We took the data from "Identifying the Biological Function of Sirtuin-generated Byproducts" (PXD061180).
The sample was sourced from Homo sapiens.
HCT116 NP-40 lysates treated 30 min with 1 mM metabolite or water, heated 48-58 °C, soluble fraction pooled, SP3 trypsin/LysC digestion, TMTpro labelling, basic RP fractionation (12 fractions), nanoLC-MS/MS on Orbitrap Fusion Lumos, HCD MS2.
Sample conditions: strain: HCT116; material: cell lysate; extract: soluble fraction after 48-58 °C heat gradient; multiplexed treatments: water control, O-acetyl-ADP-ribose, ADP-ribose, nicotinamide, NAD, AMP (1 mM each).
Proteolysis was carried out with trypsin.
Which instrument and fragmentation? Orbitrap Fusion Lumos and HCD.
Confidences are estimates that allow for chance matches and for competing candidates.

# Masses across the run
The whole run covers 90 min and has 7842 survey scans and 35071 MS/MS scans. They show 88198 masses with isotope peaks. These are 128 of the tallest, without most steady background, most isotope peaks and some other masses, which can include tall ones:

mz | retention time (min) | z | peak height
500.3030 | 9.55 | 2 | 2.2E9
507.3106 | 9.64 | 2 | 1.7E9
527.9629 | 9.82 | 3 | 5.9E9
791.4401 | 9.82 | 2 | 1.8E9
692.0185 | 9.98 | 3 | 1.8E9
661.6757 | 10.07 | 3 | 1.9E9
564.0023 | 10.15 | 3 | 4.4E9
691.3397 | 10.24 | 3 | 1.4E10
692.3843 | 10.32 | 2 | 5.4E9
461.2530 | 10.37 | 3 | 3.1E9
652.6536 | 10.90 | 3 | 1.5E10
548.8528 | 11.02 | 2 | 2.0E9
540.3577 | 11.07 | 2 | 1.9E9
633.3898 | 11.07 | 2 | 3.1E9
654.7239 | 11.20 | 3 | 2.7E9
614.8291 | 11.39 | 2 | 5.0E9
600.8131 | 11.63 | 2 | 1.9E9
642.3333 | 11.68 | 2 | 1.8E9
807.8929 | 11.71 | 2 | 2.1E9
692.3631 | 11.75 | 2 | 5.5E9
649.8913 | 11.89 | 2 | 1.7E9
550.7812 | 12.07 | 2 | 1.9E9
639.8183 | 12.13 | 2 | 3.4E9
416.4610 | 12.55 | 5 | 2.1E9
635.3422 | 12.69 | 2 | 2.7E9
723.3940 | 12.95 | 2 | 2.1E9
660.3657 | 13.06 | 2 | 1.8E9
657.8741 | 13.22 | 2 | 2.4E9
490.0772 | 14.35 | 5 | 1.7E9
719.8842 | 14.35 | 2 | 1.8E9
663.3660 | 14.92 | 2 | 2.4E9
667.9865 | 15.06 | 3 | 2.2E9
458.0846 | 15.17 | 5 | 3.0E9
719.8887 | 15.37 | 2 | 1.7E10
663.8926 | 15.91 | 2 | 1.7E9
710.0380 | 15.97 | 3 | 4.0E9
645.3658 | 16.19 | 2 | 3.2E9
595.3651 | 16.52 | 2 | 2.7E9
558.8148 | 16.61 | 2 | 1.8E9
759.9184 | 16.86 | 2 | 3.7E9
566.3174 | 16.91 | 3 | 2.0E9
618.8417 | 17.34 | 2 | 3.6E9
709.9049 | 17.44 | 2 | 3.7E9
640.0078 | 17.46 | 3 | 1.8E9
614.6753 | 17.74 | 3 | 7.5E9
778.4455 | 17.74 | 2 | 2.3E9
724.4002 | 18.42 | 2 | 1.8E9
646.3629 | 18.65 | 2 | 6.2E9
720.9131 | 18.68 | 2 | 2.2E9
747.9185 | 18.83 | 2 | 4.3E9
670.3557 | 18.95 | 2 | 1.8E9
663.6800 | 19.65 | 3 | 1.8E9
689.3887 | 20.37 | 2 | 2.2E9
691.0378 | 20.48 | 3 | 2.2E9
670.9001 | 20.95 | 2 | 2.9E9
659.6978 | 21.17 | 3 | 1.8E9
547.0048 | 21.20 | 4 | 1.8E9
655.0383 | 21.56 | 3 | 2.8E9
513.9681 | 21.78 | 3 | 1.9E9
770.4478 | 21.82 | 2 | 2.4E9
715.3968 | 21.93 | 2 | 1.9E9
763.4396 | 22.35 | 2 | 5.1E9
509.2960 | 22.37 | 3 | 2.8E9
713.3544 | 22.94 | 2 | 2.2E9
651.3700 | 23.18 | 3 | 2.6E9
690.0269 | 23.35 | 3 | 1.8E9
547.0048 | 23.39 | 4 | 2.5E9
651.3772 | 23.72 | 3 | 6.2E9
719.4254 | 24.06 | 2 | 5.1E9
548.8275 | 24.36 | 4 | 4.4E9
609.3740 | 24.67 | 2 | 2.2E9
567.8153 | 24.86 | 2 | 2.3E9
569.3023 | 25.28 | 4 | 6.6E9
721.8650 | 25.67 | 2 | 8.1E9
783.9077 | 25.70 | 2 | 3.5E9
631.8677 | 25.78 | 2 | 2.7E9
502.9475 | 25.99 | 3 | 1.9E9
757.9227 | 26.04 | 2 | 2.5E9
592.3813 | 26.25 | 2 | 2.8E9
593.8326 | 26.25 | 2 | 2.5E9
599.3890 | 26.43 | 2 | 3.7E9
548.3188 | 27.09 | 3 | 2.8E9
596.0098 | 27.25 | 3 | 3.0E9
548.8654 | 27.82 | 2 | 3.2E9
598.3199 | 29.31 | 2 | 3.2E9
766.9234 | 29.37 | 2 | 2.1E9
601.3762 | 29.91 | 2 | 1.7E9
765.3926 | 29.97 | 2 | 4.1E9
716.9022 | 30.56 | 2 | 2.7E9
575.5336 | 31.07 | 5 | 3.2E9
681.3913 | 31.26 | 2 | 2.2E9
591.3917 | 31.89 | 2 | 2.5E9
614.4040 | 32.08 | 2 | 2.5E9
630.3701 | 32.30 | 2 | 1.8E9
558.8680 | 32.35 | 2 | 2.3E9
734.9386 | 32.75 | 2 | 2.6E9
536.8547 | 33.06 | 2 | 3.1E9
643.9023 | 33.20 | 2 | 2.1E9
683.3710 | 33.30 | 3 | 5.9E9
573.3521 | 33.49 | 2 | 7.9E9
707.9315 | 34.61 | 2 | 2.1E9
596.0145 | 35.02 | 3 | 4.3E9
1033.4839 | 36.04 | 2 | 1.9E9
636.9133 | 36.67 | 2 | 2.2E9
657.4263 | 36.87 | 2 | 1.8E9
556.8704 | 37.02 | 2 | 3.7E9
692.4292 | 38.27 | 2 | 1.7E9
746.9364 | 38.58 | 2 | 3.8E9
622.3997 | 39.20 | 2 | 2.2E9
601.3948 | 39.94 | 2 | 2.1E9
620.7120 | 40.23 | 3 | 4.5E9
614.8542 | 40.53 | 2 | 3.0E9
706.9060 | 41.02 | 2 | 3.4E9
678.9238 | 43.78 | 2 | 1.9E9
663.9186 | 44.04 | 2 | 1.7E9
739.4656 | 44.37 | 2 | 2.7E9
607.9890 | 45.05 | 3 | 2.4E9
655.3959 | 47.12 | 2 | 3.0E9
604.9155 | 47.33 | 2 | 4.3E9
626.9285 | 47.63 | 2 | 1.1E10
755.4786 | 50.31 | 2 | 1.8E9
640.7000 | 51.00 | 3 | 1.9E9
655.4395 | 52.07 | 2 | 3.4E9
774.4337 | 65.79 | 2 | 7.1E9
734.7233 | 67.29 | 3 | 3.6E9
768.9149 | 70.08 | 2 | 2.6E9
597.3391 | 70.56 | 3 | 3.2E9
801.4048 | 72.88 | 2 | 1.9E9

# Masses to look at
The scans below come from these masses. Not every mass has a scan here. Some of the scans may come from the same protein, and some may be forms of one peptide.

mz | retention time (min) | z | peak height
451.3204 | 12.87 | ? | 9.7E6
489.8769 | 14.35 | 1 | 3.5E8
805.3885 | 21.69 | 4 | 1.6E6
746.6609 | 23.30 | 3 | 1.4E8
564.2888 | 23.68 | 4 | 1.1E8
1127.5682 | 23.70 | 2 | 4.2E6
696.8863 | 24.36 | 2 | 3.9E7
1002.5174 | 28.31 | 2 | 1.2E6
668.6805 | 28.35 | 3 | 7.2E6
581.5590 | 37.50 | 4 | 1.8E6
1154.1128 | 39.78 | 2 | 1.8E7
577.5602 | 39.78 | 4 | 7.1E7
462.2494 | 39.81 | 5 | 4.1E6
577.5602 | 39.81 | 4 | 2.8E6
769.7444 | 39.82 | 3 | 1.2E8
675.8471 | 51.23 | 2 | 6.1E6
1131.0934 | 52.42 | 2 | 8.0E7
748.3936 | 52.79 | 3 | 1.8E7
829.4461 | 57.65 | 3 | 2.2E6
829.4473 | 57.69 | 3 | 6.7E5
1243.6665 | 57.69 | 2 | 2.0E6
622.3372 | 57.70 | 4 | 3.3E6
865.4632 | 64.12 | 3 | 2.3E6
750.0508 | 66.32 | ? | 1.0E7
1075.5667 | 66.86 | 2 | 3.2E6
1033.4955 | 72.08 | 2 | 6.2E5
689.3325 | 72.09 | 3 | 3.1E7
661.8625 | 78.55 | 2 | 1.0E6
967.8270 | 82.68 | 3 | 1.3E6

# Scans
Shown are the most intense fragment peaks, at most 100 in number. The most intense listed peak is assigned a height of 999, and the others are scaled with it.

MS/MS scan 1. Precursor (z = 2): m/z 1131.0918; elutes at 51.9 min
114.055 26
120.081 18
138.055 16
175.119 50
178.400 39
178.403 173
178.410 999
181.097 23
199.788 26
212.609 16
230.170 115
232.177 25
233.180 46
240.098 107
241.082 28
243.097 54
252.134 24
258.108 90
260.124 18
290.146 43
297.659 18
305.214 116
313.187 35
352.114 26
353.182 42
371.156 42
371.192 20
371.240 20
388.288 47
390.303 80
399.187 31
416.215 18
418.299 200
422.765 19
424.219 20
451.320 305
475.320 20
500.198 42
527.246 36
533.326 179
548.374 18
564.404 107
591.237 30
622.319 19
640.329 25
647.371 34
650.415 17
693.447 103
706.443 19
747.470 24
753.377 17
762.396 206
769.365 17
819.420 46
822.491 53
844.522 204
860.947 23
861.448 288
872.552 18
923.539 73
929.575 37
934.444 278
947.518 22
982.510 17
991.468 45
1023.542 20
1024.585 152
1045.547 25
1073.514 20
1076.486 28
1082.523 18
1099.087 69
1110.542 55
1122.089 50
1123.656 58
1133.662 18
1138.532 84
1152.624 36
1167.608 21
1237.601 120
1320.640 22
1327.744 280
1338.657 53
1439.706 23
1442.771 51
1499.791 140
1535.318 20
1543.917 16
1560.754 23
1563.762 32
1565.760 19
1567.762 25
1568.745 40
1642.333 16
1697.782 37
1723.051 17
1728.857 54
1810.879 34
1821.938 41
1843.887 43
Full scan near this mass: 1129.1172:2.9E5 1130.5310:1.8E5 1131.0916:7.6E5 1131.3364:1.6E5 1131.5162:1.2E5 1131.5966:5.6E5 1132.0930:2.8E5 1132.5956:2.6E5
Shortlist:
1. [TMTpro]-IDNDGDGFVTTEELK[TMTpro] (confident, 99%)
Protein: Reticulocalbin-1 (RCN1, Q15293)
Ion assignments: 451.320 [y1+]; 1327.744 [y9+]; 934.444 [b6+]; 762.396 [b4+]; 418.299 [b1+]; 533.326 [b2+]; 1024.585 [y6+]; 1499.791 [y11+]; 1237.601 [b9+]; 305.214 [intact tag]; 564.404 [y2+]; 693.447 [y3+]; 1138.532 [b8+]; 390.303 [a1+]; 923.539 [y5+]; 1123.656 [y7+]; 1110.542 [a8+]; 1728.857 [y13+]; 1338.657 [b10+]; 822.491 [y4+]; 1442.771 [y10+]; 1122.089 [precursor-H2O++]; 819.420 [b5+]; 991.468 [b7+]; 1843.887 [y14+]; 1568.745 [b12+]; 1697.782 [b13+]; 1810.879 [b14+]; 647.371 [b3+]; 1439.706 [b11+]; 1320.640 [b10-H2O+]; 120.081 [Imm-F]

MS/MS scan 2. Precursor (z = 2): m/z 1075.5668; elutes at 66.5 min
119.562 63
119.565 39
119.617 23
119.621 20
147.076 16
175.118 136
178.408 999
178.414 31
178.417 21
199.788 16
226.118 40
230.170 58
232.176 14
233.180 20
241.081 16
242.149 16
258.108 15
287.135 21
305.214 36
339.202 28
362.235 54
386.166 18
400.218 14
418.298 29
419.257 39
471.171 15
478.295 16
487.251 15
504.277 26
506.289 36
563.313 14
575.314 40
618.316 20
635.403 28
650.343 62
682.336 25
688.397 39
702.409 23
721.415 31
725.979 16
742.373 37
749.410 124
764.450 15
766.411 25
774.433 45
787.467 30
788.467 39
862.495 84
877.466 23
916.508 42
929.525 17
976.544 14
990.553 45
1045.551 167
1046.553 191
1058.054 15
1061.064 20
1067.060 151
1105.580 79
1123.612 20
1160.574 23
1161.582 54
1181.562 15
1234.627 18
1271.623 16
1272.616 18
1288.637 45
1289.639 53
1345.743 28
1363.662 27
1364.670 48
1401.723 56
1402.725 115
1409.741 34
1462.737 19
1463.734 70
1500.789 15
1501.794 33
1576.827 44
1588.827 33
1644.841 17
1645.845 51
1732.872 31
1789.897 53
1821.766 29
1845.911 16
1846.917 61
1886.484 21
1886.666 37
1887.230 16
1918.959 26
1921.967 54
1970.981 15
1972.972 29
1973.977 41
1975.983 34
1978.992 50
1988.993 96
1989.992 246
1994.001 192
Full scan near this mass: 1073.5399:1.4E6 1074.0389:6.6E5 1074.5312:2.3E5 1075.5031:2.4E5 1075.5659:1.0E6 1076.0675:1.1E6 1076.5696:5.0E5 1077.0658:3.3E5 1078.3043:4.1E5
Shortlist:
1. [TMTpro]-GGSGSVLQDEEVLASLER (confident, 99%)
Protein: Ubiquitin-associated protein 1 (UBAP1, Q9NZ09)
Ion assignments: 1046.553 [y9+ iso1]; 1045.551 [y9+]; 1067.060 [precursor-NH3++]; 175.118 [y1+]; 749.410 [b6+]; 862.495 [b7+]; 1105.580 [b9+]; 650.343 [b5+]; 1401.723 [y12+]; 362.235 [b1+]; 1289.639 [y11+ iso1]; 990.553 [b8+]; 1288.637 [y11+]; 916.508 [y8+]; 575.314 [y5+]; 688.397 [y6+]; 419.257 [b2+]; 305.214 [intact tag]; 506.289 [b3+]; 721.415 [a6+]; 787.467 [y7+]; 1363.662 [b11+]; 504.277 [y4+]; 1160.574 [y10+]; 287.135 [y2-NH3+]; 1462.737 [b12+]; 1234.627 [b10+]; 1644.841 [y15+]; 478.295 [a3+]; 1500.789 [y13+]; 487.251 [y4-NH3+]; 400.218 [y3-NH3+]; 563.313 [b4+]

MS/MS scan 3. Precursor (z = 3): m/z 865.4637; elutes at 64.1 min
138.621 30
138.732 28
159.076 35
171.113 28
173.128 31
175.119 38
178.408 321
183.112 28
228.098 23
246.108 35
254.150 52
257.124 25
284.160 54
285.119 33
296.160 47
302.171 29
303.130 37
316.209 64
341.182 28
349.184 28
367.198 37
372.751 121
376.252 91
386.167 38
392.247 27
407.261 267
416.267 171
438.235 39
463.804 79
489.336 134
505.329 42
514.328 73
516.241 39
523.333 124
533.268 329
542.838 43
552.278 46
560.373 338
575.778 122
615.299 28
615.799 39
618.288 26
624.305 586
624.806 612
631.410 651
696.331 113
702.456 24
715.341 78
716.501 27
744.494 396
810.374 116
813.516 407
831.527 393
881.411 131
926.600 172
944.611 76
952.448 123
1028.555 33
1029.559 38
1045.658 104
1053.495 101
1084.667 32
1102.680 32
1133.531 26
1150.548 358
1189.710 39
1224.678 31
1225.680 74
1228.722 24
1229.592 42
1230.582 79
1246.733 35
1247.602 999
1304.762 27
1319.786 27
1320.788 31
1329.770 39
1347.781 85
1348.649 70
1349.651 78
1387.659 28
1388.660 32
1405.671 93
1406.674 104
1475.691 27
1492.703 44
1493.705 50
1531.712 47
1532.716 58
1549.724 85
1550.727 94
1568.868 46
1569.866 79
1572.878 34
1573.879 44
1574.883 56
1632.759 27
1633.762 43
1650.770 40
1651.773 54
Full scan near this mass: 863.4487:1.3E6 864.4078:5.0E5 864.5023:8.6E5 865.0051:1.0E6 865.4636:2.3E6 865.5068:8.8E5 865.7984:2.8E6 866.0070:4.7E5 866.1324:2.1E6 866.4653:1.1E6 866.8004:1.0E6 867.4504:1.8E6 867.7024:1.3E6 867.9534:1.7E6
Shortlist:
1. [TMTpro]-ALAALSLTGSGTPPTAANYPSSSR (confident, 99%)
Protein: Serine/arginine repetitive matrix protein 2 (SRRM2, Q9UQ35)
Ion assignments: 1247.602 [y12+]; 631.410 [b4+]; 624.806 [y12++ iso1]; 624.305 [y12++]; 813.516 [b6-H2O+]; 744.494 [b5+]; 831.527 [b6+]; 1150.548 [y11+]; 560.373 [b3+]; 533.268 [y5+]; 926.600 [b7-H2O+]; 489.336 [b2+]; 881.411 [y8+]; 952.448 [y9+]; 575.778 [y11++]; 810.374 [y7+]; 696.331 [y6+]; 1045.658 [b8+]; 1406.674 [y14+ iso1]; 1053.495 [y10+]; 1550.727 [y16+ iso1]; 1405.671 [y14+]; 376.252 [b1+]; 1549.724 [y16+]; 1347.781 [b12+]; 1230.582 [y12-NH3+]; 1349.651 [y13+ iso1]; 944.611 [b7+]; 1348.649 [y13+]; 1532.716 [y16-H2O+ iso1]; 1651.773 [y17+ iso1]; 284.160 [int. SLT-H2O]; 1493.705 [y15+ iso1]; 1531.712 [y16-H2O+]; 296.160 [int. TPP]; 552.278 [int. PPTAAN]; 1492.703 [y15+]; 1633.762 [y17-H2O+ iso1]; 1229.592 [y12-H2O+]; 1650.770 [y17+]; 615.799 [y12-H2O++ iso1]; 516.241 [y5-NH3+]; 1329.770 [b12-H2O+]; 1189.710 [b10+]; 438.235 [int. PPTAA]; 175.119 [y1+]; 367.198 [int. PPTA]; 303.130 [int. TGSG]; 159.076 [int. TG]; 246.108 [int. TGS]; 1246.733 [b11+]; 1084.667 [b9-H2O+]; 1388.660 [y14-H2O+ iso1]; 1102.680 [b9+]; 1320.788 [a12+ iso1]; 302.171 [int. SLT]; 615.299 [y12-H2O++]; 1387.659 [y14-H2O+]; 349.184 [y3+]; 341.182 [int. PTAA]; 1319.786 [a12+]; 1632.759 [y17-H2O+]; 716.501 [a5+]; 618.288 [int. PTAANY]; 1133.531 [y11-NH3+]; 257.124 [int. AAN]; 1228.722 [b11-H2O+]; 228.098 [int. TGS-H2O]

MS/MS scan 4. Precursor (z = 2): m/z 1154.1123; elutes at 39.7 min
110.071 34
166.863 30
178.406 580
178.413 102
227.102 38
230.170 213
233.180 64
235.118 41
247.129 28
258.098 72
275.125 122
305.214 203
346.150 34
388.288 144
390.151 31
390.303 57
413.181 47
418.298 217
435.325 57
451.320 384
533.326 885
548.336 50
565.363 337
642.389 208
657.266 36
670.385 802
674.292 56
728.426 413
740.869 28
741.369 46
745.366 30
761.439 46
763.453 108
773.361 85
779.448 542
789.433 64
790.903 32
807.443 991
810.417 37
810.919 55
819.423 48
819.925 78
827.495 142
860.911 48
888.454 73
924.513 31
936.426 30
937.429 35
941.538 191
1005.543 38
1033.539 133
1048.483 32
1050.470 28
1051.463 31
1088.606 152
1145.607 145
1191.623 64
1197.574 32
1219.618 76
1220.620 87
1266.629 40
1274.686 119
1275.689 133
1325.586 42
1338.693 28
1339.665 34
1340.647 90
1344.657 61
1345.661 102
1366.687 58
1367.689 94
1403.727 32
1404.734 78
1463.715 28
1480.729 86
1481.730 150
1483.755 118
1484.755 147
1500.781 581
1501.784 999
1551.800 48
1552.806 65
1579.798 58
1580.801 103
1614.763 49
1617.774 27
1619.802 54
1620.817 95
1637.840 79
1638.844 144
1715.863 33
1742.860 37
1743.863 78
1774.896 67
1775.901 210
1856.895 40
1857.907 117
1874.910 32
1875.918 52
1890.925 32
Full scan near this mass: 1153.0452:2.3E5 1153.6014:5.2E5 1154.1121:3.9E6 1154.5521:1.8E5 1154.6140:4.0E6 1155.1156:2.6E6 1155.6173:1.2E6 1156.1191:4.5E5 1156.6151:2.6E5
Shortlist:
1. [TMTpro]-LDHHPEWFNVYNK[TMTpro] (confident, 99%)
Protein: Pterin-4-alpha-carbinolamine dehydratase (PCBD1, P61457)
Ion assignments: 1501.784 [y9+ iso1]; 807.443 [b4+]; 533.326 [b2+]; 670.385 [b3+]; 1500.781 [y9+]; 779.448 [a4+]; 728.426 [y3+]; 451.320 [y1+]; 565.363 [y2+]; 418.298 [b1+]; 642.389 [a3+]; 305.214 [intact tag]; 941.538 [y5+]; 1088.606 [y6+]; 1481.730 [b9+ iso1]; 1484.755 [y9-NH3+ iso1]; 1145.607 [precursor-NH3++]; 1638.844 [y10+ iso1]; 827.495 [y4+]; 1275.689 [y7+ iso1]; 1033.539 [b6+]; 275.125 [int. HH]; 1274.686 [y7+]; 1483.755 [y9-NH3+]; 1580.801 [b10+ iso1]; 1620.817 [y10-NH3+]; 1367.689 [b8+ iso1]; 1220.620 [b7+ iso1]; 1480.729 [b9+]; 773.361 [int. PEWFNV]; 1637.840 [y10+]; 819.925 [y10++ iso1]; 1219.618 [b7+]; 1774.896 [y11+]; 1552.806 [a10+ iso1]; 1191.623 [a7+]; 789.433 [b4-H2O+]; 1579.798 [b10+]; 1366.687 [b8+]; 390.303 [a1+]; 674.292 [int. PEWFN]; 810.919 [y10-H2O++ iso1]; 548.336 [y2-NH3+]; 819.423 [y10++]; 1551.800 [a10+]; 413.181 [int. PEW]; 741.369 [b9++ iso1]; 235.118 [int. HP]; 1856.895 [b12+]; 1005.543 [a6+]; 227.102 [int. PE]; 1742.860 [b11+]; 810.417 [y10-H2O++]; 110.071 [Imm-H]; 1403.727 [y8+]; 390.151 [int. DHH]; 924.513 [y5-NH3+]; 740.869 [b9++]; 247.129 [int. HH-CO]; 1338.693 [a8+]; 1463.715 [b9-NH3+]

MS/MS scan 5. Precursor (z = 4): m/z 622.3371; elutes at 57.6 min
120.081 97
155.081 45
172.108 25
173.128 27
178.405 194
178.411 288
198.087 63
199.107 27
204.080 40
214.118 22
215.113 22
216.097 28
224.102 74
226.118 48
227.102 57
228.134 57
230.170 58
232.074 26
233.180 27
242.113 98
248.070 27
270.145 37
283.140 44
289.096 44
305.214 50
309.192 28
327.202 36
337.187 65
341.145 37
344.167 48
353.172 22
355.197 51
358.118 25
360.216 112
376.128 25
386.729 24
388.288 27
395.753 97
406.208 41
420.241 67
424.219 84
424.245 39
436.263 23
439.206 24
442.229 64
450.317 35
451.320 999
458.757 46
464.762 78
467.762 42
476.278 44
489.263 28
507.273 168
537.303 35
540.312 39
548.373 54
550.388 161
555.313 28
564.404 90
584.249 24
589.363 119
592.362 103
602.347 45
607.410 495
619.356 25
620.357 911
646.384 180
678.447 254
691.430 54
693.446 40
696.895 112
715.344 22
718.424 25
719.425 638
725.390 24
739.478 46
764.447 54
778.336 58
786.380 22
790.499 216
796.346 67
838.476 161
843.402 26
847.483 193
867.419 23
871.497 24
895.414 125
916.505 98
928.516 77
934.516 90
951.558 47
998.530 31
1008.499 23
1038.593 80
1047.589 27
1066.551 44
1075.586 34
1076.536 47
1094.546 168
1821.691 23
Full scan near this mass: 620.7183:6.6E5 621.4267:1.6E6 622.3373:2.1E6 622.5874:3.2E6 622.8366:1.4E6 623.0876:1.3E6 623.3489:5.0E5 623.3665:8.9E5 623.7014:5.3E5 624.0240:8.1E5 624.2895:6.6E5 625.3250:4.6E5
Shortlist:
1. [TMTpro]-DSLVQSC[Carbamidomethyl]PGSLSLC[Carbamidomethyl]AGVK[TMTpro] (confident, 99%)
Protein: Serine/arginine repetitive matrix protein 2 (SRRM2, Q9UQ35)
Ion assignments: 451.320 [y1+]; 620.357 [b3+]; 719.425 [b4+]; 607.410 [y3+]; 678.447 [y4+]; 847.483 [b5+]; 1094.546 [b7+]; 507.273 [b2+]; 838.476 [y5+]; 550.388 [y2+]; 696.895 [y11++]; 592.362 [a3+]; 916.505 [b6-H2O+]; 242.113 [int. PGS]; 934.516 [b6+]; 1038.593 [y7+]; 224.102 [int. PGS-H2O]; 420.241 [b1+]; 442.229 [int. PGSLS]; 198.087 [int. QS-H2O]; 228.134 [int. VQ]; 691.430 [a4+]; 355.197 [int. PGSL]; 305.214 [intact tag]; 1076.536 [b7-H2O+]; 951.558 [y6+]; 155.081 [int. PG]; 602.347 [b3-H2O+]; 289.096 [int. C[Carbamidomethyl]AG]; 1066.551 [a7+]; 204.080 [int. C[Carbamidomethyl]A-CO]; 216.097 [int. QS]; 555.313 [int. PGSLSL]; 489.263 [b2-H2O+]; 248.070 [int. SC[Carbamidomethyl]]; 232.074 [int. C[Carbamidomethyl]A]; 376.128 [int. QSC[Carbamidomethyl]]; 358.118 [int. QSC[Carbamidomethyl]-H2O]

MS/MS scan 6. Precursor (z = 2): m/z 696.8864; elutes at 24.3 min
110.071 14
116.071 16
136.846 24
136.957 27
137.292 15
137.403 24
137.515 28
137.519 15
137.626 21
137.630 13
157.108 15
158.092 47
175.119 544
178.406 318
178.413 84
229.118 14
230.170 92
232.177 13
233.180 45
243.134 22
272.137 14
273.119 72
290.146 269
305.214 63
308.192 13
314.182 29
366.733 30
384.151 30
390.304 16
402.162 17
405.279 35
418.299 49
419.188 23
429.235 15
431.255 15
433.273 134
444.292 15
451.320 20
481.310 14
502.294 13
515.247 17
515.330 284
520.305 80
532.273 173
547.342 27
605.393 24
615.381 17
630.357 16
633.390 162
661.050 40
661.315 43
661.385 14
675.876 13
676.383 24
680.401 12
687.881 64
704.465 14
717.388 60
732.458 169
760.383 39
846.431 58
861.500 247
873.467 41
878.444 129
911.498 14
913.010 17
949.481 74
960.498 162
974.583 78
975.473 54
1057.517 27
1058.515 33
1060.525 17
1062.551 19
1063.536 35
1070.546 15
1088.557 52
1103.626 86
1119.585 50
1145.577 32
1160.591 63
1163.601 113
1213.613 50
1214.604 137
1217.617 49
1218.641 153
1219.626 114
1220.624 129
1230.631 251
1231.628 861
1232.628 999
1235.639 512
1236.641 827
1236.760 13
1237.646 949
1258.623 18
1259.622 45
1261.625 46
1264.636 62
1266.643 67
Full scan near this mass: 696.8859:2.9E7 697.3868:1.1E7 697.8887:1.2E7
Shortlist:
1. [TMTpro]-QSLVELEDR (confident, 99%)
Protein: Ras-related protein Rab-20 (RAB20, Q9NX57)
Ion assignments: 175.119 [y1+]; 290.146 [y2+]; 861.500 [b5+]; 532.273 [y4+]; 732.458 [b4+]; 960.498 [y8+]; 633.390 [b3+]; 433.273 [b1+]; 1103.626 [b7+]; 520.305 [b2+]; 974.583 [b6+]; 273.119 [y2-NH3+]; 687.881 [precursor-H2O++]; 305.214 [intact tag]; 158.092 [y1-NH3+]; 661.315 [y5+]; 873.467 [y7+]; 760.383 [y6+]; 405.279 [a1+]; 605.393 [a3+]; 419.188 [y3+]; 402.162 [y3-NH3+]; 615.381 [b3-H2O+]; 515.247 [y4-NH3+]; 429.235 [int. SLVE]; 157.108 [y1-H2O+]; 272.137 [y2-H2O+]; 704.465 [a4+]; 502.294 [b2-H2O+]

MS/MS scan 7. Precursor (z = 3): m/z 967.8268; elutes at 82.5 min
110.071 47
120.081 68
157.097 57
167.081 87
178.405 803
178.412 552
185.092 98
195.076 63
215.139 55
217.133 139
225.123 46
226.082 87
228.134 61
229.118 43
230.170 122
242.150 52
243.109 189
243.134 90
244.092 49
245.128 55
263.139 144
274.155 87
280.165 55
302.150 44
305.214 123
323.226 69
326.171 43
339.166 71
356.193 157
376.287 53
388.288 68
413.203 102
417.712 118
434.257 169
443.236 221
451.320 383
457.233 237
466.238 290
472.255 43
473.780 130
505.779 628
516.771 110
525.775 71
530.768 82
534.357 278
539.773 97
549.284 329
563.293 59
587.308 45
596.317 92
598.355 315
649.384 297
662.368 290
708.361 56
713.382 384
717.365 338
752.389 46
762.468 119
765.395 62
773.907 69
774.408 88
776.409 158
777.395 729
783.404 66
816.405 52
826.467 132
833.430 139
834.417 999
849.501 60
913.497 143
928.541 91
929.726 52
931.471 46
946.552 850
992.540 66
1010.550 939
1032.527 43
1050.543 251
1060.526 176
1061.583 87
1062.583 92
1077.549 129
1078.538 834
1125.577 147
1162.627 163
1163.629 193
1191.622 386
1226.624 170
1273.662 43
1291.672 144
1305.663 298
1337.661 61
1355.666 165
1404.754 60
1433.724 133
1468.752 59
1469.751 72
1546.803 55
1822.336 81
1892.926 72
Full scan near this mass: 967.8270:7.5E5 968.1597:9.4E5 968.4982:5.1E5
Shortlist:
1. [TMTpro]-EDLN[Deamidated]GPFLNQLETDPSLDM[Oxidation]K[TMTpro] (confident, 98%)
Protein: Serine/arginine repetitive matrix protein 2 (SRRM2, Q9UQ35)
Ion assignments: 834.417 [b5+]; 1010.550 [y6+]; 946.552 [y6-CH4SO+]; 1078.538 [b7+]; 777.395 [b4+]; 505.779 [y6++]; 1191.622 [b8+]; 713.382 [y3+]; 451.320 [y1+]; 549.284 [b2+]; 598.355 [y2+]; 1305.663 [b9+]; 649.384 [y3-CH4SO+]; 662.368 [b3+]; 534.357 [y2-CH4SO+]; 1050.543 [a7+]; 1163.629 [a8+]; 243.109 [int. NQ]; 1060.526 [b7-H2O+]; 1226.624 [y8+]; 434.257 [b1+]; 1355.666 [y9+]; 1162.627 [y8-CH4SO+]; 356.193 [int. LNQ]; 1125.577 [y7+]; 1291.672 [y9-CH4SO+]; 913.497 [y5+]; 217.133 [int. PF-CO]; 1433.724 [b10+]; 826.467 [y4+]; 473.780 [y6-CH4SO++]; 305.214 [intact tag]; 762.468 [y4-CH4SO+]; 413.203 [int. DPSL]; 185.092 [int. PS]; 1062.583 [y7-CH4SO+ iso1]; 243.134 [int. LE]; 167.081 [int. PS-H2O]; 1061.583 [y7-CH4SO+]; 1469.751 [y10+ iso1]; 120.081 [Imm-F]; 992.540 [y6-H2O+]; 228.134 [int. LN]; 1337.661 [y9-H2O+]; 849.501 [y5-CH4SO+]; 1404.754 [y10-CH4SO+]; 1468.752 [y10+]; 563.293 [y7++]; 157.097 [int. PS-CO]; 215.139 [int. LE-CO]; 245.128 [int. PF]; 1546.803 [b11+]; 242.150 [int. QL]; 816.405 [b5-H2O+]; 225.123 [int. LE-H2O]; 931.471 [b6+]; 302.150 [int. GPF]; 472.255 [int. PFLN]; 229.118 [int. DL]

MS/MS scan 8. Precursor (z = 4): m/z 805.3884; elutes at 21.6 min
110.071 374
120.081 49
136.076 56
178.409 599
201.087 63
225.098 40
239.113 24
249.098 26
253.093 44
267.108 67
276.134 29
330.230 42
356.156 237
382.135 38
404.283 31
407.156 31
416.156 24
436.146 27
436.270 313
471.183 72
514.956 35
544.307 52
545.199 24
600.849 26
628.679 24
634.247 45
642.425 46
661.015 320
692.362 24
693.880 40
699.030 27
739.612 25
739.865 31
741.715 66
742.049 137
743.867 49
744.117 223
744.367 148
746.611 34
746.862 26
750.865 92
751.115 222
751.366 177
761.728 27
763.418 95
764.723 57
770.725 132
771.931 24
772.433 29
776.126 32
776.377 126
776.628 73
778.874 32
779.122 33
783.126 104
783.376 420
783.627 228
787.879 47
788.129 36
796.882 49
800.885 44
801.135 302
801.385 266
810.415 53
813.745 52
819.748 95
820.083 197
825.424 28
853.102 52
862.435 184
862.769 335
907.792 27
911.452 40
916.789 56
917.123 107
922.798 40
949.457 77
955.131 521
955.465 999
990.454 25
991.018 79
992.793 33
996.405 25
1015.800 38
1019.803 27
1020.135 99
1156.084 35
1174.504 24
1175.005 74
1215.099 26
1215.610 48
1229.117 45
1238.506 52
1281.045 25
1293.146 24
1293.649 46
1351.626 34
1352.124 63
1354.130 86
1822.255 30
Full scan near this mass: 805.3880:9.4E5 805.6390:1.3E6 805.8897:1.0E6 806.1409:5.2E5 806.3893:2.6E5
Shortlist:
1. [TMTpro]-VVRPDSELGERPPEDNQSFQYDHEA (confident, 99%)
Protein: Reticulocalbin-1 (RCN1, Q15293)
Ion assignments: 955.465 [b22+++ iso1]; 955.131 [b22+++]; 110.071 [Imm-H]; 862.769 [b20+++ iso1]; 661.015 [b15+++]; 436.270 [b5++]; 801.135 [precursor-NH3++++]; 801.385 [precursor-NH3++++ iso1]; 356.156 [y3+]; 820.083 [b19+++ iso1]; 862.435 [b20+++]; 742.049 [b17+++ iso1]; 770.725 [b18+++]; 917.123 [b21+++ iso1]; 763.418 [b11-NH3++]; 819.748 [b19+++]; 991.018 [b15++]; 471.183 [y4+]; 741.715 [b17+++]; 201.087 [y2-H2O+]; 136.076 [Imm-Y]; 916.789 [b21+++]; 1238.506 [y10+]; 544.307 [b7++]; 120.081 [Imm-F]; 1293.649 [b20++ iso1]; 642.425 [b3-NH3+]; 1229.117 [b19++]; 634.247 [y5+]; 800.885 [precursor-H2O++++]; 330.230 [b3++]; 693.880 [b10++]; 382.135 [int. DHE]; 514.956 [b11+++]; 404.283 [b1+]; 407.156 [int. QYD]; 772.433 [b11++ iso1]; 699.030 [b16+++]; 600.849 [b8++]; 996.405 [y8+]; 1293.146 [b20++]; 771.931 [b11++]; 545.199 [int. YDHE]; 1174.504 [y20++]; 416.156 [int. YDH]

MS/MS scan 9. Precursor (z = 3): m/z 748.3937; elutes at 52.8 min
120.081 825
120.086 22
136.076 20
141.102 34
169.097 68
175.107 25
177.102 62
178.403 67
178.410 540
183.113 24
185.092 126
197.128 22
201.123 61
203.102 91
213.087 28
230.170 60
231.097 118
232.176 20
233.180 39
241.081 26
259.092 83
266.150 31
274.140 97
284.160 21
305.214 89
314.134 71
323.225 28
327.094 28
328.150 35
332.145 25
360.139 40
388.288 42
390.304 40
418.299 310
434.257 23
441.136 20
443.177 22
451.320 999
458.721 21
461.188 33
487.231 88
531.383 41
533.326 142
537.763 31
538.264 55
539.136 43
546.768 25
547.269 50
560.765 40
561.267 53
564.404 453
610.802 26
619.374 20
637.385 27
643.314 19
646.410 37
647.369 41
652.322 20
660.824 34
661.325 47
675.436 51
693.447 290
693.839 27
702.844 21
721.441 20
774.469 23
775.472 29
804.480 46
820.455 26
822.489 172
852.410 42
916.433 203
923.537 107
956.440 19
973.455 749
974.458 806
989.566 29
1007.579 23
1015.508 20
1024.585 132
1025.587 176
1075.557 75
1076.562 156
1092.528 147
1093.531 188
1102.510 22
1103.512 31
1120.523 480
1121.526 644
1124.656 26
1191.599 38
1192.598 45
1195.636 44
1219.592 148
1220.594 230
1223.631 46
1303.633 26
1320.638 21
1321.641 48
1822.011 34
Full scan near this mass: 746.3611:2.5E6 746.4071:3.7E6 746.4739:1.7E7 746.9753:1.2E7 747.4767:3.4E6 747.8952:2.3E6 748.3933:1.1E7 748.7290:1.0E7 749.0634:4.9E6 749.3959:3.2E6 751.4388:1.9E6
Shortlist:
1. [TMTpro]-IDNDGD[Dehydrated]GFVTTEELK[TMTpro] (possible, 45%)
2. [TMTpro]-IDND[Dehydrated]GDGFVTTEELK[TMTpro] (possible, 45%)
The site of the modification is ambiguous.
Protein: Reticulocalbin-1 (RCN1, Q15293)
Ion assignments under the best match: 451.320 [y1+]; 120.081 [Imm-F]; 974.458 [b7+ iso1]; 973.455 [b7+]; 1121.526 [b8+ iso1]; 1120.523 [b8+]; 564.404 [y2+]; 418.299 [b1+]; 693.447 [y3+]; 916.433 [b6+]; 1093.531 [a8+ iso1]; 822.489 [y4+]; 1219.592 [b9+]; 1092.528 [a8+]; 533.326 [b2+]; 1024.585 [y6+]; 185.092 [int. TT-H2O]; 231.097 [int. TE]; 923.537 [y5+]; 203.102 [int. TT]; 305.214 [intact tag]; 259.092 [int. EE]; 314.134 [int. TTE-H2O]; 201.123 [int. VT]; 675.436 [y3-H2O+]; 804.480 [y4-H2O+]; 1192.598 [a9+ iso1]; 647.369 [b3+]; 360.139 [int. TEE]; 390.304 [a1+]; 1191.599 [a9+]; 461.188 [int. TTEE]; 327.094 [int. DGD[Dehydrated]G]; 213.087 [int. TE-H2O]; 241.081 [int. EE-H2O]; 332.145 [int. TTE]; 175.107 [int. TT-CO]; 183.113 [int. VT-H2O]; 1102.510 [b8-H2O+]; 1320.638 [b10+]; 619.374 [a3+]

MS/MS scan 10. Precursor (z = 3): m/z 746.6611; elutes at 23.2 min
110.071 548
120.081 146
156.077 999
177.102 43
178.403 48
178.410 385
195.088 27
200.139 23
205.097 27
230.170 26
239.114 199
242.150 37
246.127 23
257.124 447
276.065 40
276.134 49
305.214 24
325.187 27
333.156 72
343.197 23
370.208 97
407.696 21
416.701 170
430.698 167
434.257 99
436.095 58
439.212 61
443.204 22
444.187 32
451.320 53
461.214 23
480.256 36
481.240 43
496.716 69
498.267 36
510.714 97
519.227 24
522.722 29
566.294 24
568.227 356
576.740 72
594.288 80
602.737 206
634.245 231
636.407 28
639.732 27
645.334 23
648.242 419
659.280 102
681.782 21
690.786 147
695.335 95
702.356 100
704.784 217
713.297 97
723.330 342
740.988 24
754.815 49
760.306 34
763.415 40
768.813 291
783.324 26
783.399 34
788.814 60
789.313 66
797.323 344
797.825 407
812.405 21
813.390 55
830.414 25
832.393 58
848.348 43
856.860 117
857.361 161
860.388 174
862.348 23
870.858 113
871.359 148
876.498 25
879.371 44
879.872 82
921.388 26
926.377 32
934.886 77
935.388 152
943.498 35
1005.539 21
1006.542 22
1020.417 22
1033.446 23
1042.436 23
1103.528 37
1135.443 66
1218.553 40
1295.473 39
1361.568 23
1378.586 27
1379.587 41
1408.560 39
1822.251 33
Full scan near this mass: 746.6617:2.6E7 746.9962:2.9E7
Shortlist: no confident match

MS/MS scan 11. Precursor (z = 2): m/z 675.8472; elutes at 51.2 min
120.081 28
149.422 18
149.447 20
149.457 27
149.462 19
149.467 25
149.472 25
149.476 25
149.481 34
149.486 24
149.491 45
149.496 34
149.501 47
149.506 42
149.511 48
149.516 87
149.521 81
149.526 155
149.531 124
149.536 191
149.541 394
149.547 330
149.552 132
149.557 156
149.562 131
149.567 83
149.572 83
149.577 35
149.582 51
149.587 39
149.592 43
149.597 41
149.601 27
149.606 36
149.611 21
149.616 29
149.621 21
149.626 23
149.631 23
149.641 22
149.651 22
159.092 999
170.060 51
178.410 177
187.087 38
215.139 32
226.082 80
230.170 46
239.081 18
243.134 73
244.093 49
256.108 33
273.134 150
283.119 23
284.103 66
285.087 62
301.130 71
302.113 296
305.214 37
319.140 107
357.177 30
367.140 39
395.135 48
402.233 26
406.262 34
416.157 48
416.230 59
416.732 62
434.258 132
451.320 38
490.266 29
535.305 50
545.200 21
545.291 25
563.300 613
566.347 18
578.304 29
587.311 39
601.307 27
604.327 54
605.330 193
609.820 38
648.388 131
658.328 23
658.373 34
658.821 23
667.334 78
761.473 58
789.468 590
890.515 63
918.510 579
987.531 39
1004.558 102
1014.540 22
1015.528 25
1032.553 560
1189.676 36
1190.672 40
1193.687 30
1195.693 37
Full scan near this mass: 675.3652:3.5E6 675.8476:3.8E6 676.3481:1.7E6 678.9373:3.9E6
Shortlist:
1. [TMTpro]-EEILENWN (probable, 95%)
Protein: Reticulocalbin-1 (RCN1, Q15293)
Ion assignments: 159.092 [Imm-W]; 563.300 [b2+]; 789.468 [b4+]; 918.510 [b5+]; 1032.553 [b6+]; 302.113 [y2-NH3+]; 434.258 [b1+]; 648.388 [a3+]; 319.140 [y2+]; 1004.558 [a6+]; 226.082 [int. EN-H2O]; 667.334 [precursor-NH3++]; 243.134 [int. EI]; 301.130 [y2-H2O+]; 890.515 [a5+]; 761.473 [a4+]; 535.305 [a2+]; 244.093 [int. EN]; 416.157 [y3-NH3+]; 305.214 [intact tag]; 406.262 [a1+]; 658.373 [b3-H2O+]; 215.139 [int. EI-CO]; 357.177 [int. LEN]; 1015.528 [b6-NH3+]; 545.291 [b2-H2O+]; 1014.540 [b6-H2O+]; 545.200 [y4-NH3+]

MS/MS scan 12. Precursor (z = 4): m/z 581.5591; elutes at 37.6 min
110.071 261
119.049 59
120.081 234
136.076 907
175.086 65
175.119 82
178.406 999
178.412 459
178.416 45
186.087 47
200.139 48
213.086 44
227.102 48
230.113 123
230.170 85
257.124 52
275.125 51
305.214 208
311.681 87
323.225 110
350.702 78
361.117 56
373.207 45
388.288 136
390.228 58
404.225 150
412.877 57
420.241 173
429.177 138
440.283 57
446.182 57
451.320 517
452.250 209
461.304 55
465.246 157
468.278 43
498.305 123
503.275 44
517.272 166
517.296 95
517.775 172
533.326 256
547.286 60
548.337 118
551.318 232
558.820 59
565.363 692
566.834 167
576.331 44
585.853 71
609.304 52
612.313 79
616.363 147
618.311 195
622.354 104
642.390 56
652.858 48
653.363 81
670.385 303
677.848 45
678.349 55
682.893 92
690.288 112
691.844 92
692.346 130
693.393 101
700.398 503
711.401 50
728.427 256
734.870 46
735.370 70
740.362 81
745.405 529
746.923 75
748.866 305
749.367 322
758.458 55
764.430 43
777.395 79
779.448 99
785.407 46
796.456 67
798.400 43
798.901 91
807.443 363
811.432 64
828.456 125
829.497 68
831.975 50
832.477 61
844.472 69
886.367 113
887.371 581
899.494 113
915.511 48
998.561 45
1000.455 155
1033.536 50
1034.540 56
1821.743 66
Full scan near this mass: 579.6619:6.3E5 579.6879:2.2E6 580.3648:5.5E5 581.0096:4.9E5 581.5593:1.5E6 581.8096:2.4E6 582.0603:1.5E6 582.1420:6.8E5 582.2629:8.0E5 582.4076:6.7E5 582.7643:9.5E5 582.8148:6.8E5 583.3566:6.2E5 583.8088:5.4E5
Compared with scan 4, this peptide measures about 16.00 Da heavier. Recurring here: scan 4's b2+, b3+, b4+, b6+, y1+, y2+ and y3+. Moved by the same mass, divided by the ion's charge: that scan's b9++ to 748.866.
Shortlist:
1. [TMTpro]-LDHHPEW[Oxidation]FNVYNK[TMTpro] (probable, 90%)
Protein: Pterin-4-alpha-carbinolamine dehydratase (PCBD1, P61457)
Ion assignments: 136.076 [Imm-Y]; 565.363 [y2+]; 451.320 [y1+]; 807.443 [b4+]; 749.367 [b9++ iso1]; 748.866 [b9++]; 670.385 [b3+]; 110.071 [Imm-H]; 533.326 [b2+]; 728.427 [y3+]; 120.081 [Imm-F]; 305.214 [intact tag]; 618.311 [b7++]; 517.775 [b6++ iso1]; 517.272 [b6++]; 404.225 [b4++]; 429.177 [int. PEW[Oxidation]]; 692.346 [b8++ iso1]; 548.337 [y2-NH3+]; 690.288 [int. PEW[Oxidation]FN]; 779.448 [a4+]; 691.844 [b8++]; 642.390 [a3+]; 1034.540 [b6+ iso1]; 609.304 [b7-H2O++]; 1033.536 [b6+]; 711.401 [y3-NH3+]; 798.400 [b10++]

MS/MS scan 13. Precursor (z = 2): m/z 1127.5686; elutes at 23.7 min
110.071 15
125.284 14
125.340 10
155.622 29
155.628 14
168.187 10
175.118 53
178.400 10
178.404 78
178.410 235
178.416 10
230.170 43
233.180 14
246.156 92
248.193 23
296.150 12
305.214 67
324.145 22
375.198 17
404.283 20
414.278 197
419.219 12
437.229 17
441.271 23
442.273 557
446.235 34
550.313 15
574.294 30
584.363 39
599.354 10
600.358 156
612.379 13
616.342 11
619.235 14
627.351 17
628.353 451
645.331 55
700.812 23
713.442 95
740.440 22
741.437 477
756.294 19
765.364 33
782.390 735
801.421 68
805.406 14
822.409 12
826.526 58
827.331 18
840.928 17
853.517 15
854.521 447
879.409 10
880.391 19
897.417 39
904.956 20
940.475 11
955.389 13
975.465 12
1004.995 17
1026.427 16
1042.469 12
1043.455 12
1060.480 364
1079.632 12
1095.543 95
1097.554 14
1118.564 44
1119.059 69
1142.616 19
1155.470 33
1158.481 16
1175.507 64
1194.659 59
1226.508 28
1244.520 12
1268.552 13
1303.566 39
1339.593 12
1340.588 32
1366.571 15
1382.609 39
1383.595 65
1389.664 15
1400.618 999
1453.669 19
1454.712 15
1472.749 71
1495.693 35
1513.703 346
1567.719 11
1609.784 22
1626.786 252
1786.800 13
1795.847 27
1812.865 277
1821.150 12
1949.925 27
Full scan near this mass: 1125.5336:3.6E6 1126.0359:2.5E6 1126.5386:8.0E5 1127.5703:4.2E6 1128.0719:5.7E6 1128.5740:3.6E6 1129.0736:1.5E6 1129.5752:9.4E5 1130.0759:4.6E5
Shortlist:
1. [TMTpro]-HWILPQDYDHAQAEAR (confident, 99%)
Protein: Reticulocalbin-1 (RCN1, Q15293)
Ion assignments: 1400.618 [y12+]; 782.390 [y7+]; 442.273 [b1+]; 741.437 [b3+]; 628.353 [b2+]; 854.521 [b4+]; 1060.480 [y9+]; 1513.703 [y13+]; 1812.865 [y15+]; 1626.786 [y14+]; 414.278 [a1+]; 600.358 [a2+]; 713.442 [a3+]; 246.156 [y2+]; 1472.749 [b9+]; 1119.059 [precursor-NH3++]; 305.214 [intact tag]; 1383.595 [y12-NH3+]; 1175.507 [y10+]; 1194.659 [b7+]; 826.526 [a4+]; 645.331 [y6+]; 175.118 [y1+]; 1118.564 [precursor-H2O++]; 897.417 [y8+]; 1303.566 [y11+]; 1382.609 [y12-H2O+]; 1495.693 [y13-H2O+]; 446.235 [y4+]; 765.364 [y7-NH3+]; 574.294 [y5+]; 1795.847 [y15-NH3+]; 700.812 [y12++]; 904.956 [b12++]; 756.294 [int. PQDYDH]; 880.391 [y8-NH3+]; 840.928 [b11++]; 1004.995 [b14++]; 375.198 [y3+]; 1158.481 [y10-NH3+]; 110.071 [Imm-H]; 805.406 [b10++]; 619.235 [int. PQDYD]; 1043.455 [y9-NH3+]; 1079.632 [b6+]; 1042.469 [y9-H2O+]; 940.475 [b13++]; 879.409 [y8-H2O+]

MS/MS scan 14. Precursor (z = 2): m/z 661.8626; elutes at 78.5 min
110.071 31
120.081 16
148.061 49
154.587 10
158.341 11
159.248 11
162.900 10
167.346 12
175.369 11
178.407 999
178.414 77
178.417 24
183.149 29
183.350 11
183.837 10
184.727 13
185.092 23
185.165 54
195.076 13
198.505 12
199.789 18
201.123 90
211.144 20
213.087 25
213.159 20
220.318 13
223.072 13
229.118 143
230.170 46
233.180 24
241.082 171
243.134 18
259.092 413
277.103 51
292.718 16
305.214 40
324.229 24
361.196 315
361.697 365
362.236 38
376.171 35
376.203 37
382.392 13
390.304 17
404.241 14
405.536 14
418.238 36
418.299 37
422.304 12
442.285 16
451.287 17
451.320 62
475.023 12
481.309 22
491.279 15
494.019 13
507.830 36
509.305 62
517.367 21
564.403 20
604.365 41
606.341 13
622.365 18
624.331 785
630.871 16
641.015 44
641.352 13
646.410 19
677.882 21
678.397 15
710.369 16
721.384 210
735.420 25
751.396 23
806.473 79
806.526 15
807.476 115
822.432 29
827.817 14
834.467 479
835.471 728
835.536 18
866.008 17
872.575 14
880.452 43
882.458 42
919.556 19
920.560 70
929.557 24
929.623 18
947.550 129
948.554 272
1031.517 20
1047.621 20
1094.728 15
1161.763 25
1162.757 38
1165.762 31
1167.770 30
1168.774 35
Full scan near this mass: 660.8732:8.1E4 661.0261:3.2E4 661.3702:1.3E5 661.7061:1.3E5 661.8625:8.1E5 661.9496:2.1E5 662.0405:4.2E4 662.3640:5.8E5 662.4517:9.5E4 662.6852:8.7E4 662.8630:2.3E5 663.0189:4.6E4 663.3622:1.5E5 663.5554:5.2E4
Shortlist:
1. [TMTpro]-GFDPLLVEE (confident, 99%)
Protein: Ubiquitin-associated protein 1 (UBAP1, Q9NZ09)
Ion assignments: 624.331 [b3+]; 834.467 [b5+]; 259.092 [y2-H2O+]; 721.384 [b4+]; 947.550 [b6+]; 806.473 [a5+]; 509.305 [b2+]; 277.103 [y2+]; 148.061 [y1+]; 305.214 [intact tag]; 362.236 [b1+]; 376.171 [y3+]; 324.229 [int. PLL]; 481.309 [a2+]; 919.556 [a6+]; 120.081 [Imm-F]

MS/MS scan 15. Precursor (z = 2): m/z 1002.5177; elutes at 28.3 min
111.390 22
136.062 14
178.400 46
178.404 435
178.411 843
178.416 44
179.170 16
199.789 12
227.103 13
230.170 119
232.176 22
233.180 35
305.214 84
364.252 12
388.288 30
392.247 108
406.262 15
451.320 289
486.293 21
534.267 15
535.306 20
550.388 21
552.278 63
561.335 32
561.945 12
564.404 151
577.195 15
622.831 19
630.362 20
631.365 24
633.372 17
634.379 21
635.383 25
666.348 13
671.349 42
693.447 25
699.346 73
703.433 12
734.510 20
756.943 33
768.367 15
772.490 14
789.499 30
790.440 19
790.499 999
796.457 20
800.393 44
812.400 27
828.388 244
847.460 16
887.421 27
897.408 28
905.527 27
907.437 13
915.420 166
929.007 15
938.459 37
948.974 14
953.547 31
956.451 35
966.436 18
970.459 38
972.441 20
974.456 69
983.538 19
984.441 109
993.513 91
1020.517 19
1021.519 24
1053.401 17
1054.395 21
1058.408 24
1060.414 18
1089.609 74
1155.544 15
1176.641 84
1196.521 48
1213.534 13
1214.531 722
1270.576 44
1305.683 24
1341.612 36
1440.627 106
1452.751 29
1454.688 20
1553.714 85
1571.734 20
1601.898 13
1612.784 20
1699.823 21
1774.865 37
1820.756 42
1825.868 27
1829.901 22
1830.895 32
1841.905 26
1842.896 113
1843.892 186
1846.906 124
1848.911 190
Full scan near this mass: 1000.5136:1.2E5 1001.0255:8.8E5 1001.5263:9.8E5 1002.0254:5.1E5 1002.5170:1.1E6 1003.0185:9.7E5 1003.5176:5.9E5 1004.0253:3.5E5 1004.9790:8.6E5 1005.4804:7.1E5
Shortlist:
1. [TMTpro]-SC[Carbamidomethyl]FESSPDPELK[TMTpro] (confident, 99%)
Protein: Serine/arginine repetitive matrix protein 2 (SRRM2, Q9UQ35)
Ion assignments: 790.499 [y4+]; 1214.531 [b8+]; 451.320 [y1+]; 828.388 [b4+]; 915.420 [b5+]; 564.404 [y2+]; 984.441 [b6-H2O+]; 392.247 [b1+]; 1440.627 [b10+]; 993.513 [precursor-H2O++]; 1553.714 [b11+]; 1176.641 [y8+]; 305.214 [intact tag]; 1089.609 [y7+]; 699.346 [b3+]; 552.278 [b2+]; 1196.521 [b8-H2O+]; 800.393 [a4+]; 671.349 [a3+]; 1452.751 [y10+]; 897.408 [b5-H2O+]; 905.527 [y5+]; 887.421 [a5+]; 693.447 [y3+]; 1305.683 [y9+]; 1612.784 [y11+]; 534.267 [b2-H2O+]; 772.490 [y4-H2O+]; 227.103 [int. PE]; 364.252 [a1+]

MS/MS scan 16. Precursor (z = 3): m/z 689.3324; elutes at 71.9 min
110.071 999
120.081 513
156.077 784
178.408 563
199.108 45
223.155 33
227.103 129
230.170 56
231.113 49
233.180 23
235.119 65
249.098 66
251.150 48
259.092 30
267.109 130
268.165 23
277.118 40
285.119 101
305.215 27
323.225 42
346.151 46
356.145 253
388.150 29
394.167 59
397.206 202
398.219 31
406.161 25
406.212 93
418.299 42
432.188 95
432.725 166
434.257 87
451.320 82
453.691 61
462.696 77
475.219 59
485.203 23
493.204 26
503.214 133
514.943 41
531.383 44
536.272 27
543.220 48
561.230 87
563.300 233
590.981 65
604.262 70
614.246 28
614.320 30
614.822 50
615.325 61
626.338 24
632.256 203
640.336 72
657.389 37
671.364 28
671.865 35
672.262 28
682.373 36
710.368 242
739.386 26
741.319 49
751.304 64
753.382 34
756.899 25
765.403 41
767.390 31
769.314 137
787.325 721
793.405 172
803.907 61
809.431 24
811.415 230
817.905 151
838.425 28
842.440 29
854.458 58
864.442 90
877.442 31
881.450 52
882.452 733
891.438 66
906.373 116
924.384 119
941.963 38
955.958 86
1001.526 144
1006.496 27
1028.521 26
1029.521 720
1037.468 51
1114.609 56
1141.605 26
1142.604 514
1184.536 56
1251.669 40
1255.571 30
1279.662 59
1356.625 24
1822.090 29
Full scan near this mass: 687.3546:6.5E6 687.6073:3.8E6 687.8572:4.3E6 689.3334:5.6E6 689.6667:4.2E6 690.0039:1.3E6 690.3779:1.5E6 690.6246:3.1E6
Shortlist:
1. [TMTpro]-EEFTAFLHPEEFEH (confident, 99%)
Protein: Reticulocalbin-1 (RCN1, Q15293)
Ion assignments: 110.071 [Imm-H]; 156.077 [y1+]; 882.452 [b5+]; 787.325 [y6+]; 1029.521 [b6+]; 1142.604 [b7+]; 120.081 [Imm-F]; 356.145 [int. PEE]; 710.368 [b3+]; 563.300 [b2+]; 811.415 [b4+]; 632.256 [int. PEEFE]; 793.405 [b4-H2O+]; 817.905 [b11++]; 1001.526 [a6+]; 769.314 [y6-H2O+]; 503.214 [int. PEEF]; 267.109 [y2-H2O+]; 227.103 [int. PE]; 924.384 [y7+]; 906.373 [y7-H2O+]; 285.119 [y2+]; 432.188 [y3+]; 864.442 [b5-H2O+]; 434.257 [b1+]; 561.230 [y4+]; 955.958 [b13++]; 462.696 [y7++]; 640.336 [b8++]; 891.438 [b12++]; 235.119 [int. HP]; 453.691 [y7-H2O++]; 394.167 [y6++]; 1279.662 [b8+]; 854.458 [a5+]; 1114.609 [a7+]; 1184.536 [y9+]; 1037.468 [y8+]; 543.220 [y4-H2O+]; 251.150 [int. LH]; 199.108 [int. PE-CO]; 1251.669 [a8+]; 277.118 [int. EF]; 682.373 [a3+]; 753.382 [b10++]; 223.155 [int. LH-CO]; 398.219 [int. FLH]; 259.092 [int. EE]; 1255.571 [y10+]; 388.150 [int. EEF-H2O]; 672.262 [y5-H2O+]; 305.215 [intact tag]; 493.204 [int. HPEE]; 406.161 [int. EEF]; 1356.625 [y11+]

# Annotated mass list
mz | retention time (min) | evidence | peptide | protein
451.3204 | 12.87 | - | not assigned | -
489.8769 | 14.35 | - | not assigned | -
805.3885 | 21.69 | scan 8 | [TMTpro]-VVRPDSELGERPPEDNQSFQYDHEA | RCN1
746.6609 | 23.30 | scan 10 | not assigned | -
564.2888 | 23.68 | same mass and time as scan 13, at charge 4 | [TMTpro]-HWILPQDYDHAQAEAR | RCN1
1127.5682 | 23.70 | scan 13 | [TMTpro]-HWILPQDYDHAQAEAR | RCN1
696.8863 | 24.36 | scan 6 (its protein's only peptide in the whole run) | [TMTpro]-QSLVELEDR | RAB20 (rests on one peptide)
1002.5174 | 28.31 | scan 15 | [TMTpro]-SC[Carbamidomethyl]FESSPDPELK[TMTpro] | SRRM2
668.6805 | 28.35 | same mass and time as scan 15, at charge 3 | [TMTpro]-SC[Carbamidomethyl]FESSPDPELK[TMTpro] | SRRM2
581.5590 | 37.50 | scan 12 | [TMTpro]-LDHHPEW[Oxidation]FNVYNK[TMTpro] | PCBD1
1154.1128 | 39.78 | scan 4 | [TMTpro]-LDHHPEWFNVYNK[TMTpro] | PCBD1
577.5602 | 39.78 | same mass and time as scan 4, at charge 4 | [TMTpro]-LDHHPEWFNVYNK[TMTpro] | PCBD1
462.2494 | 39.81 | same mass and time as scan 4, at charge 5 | [TMTpro]-LDHHPEWFNVYNK[TMTpro] | PCBD1
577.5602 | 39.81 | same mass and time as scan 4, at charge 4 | [TMTpro]-LDHHPEWFNVYNK[TMTpro] | PCBD1
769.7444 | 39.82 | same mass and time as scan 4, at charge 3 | [TMTpro]-LDHHPEWFNVYNK[TMTpro] | PCBD1
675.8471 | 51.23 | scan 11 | [TMTpro]-EEILENWN | RCN1
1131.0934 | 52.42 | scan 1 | [TMTpro]-IDNDGDGFVTTEELK[TMTpro] | RCN1
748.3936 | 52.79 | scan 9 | [TMTpro]-IDNDGD[Dehydrated]GFVTTEELK[TMTpro] (site uncertain) | RCN1
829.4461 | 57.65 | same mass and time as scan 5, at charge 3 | [TMTpro]-DSLVQSC[Carbamidomethyl]PGSLSLC[Carbamidomethyl]AGVK[TMTpro] | SRRM2
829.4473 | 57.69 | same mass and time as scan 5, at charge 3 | [TMTpro]-DSLVQSC[Carbamidomethyl]PGSLSLC[Carbamidomethyl]AGVK[TMTpro] | SRRM2
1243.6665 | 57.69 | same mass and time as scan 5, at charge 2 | [TMTpro]-DSLVQSC[Carbamidomethyl]PGSLSLC[Carbamidomethyl]AGVK[TMTpro] | SRRM2
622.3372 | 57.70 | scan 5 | [TMTpro]-DSLVQSC[Carbamidomethyl]PGSLSLC[Carbamidomethyl]AGVK[TMTpro] | SRRM2
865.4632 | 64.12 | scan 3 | [TMTpro]-ALAALSLTGSGTPPTAANYPSSSR | SRRM2
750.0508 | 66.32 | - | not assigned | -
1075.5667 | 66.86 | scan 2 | [TMTpro]-GGSGSVLQDEEVLASLER | UBAP1
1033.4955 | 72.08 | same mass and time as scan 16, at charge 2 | [TMTpro]-EEFTAFLHPEEFEH | RCN1
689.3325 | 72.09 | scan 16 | [TMTpro]-EEFTAFLHPEEFEH | RCN1
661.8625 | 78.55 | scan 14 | [TMTpro]-GFDPLLVEE | UBAP1
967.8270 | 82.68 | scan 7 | [TMTpro]-EDLN[Deamidated]GPFLNQLETDPSLDM[Oxidation]K[TMTpro] | SRRM2

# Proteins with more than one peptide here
- Scans 1, 8, 9, 11, 13 and 16: 5 peptides of Reticulocalbin-1 (RCN1, Q15293). These scans cover residues 38-62, 91-105, 189-202, 271-286 and 303-310 of its 331 residues.
- Scans 2 and 14: 2 peptides of Ubiquitin-associated protein 1 (UBAP1, Q9NZ09). These scans cover residues 203-220 and 437-445 of its 502 residues.
- Scans 3, 5, 7 and 15: 4 peptides of Serine/arginine repetitive matrix protein 2 (SRRM2, Q9UQ35). These scans cover residues 871-882, 1023-1040, 1353-1372 and 2305-2328 of its 2752 residues.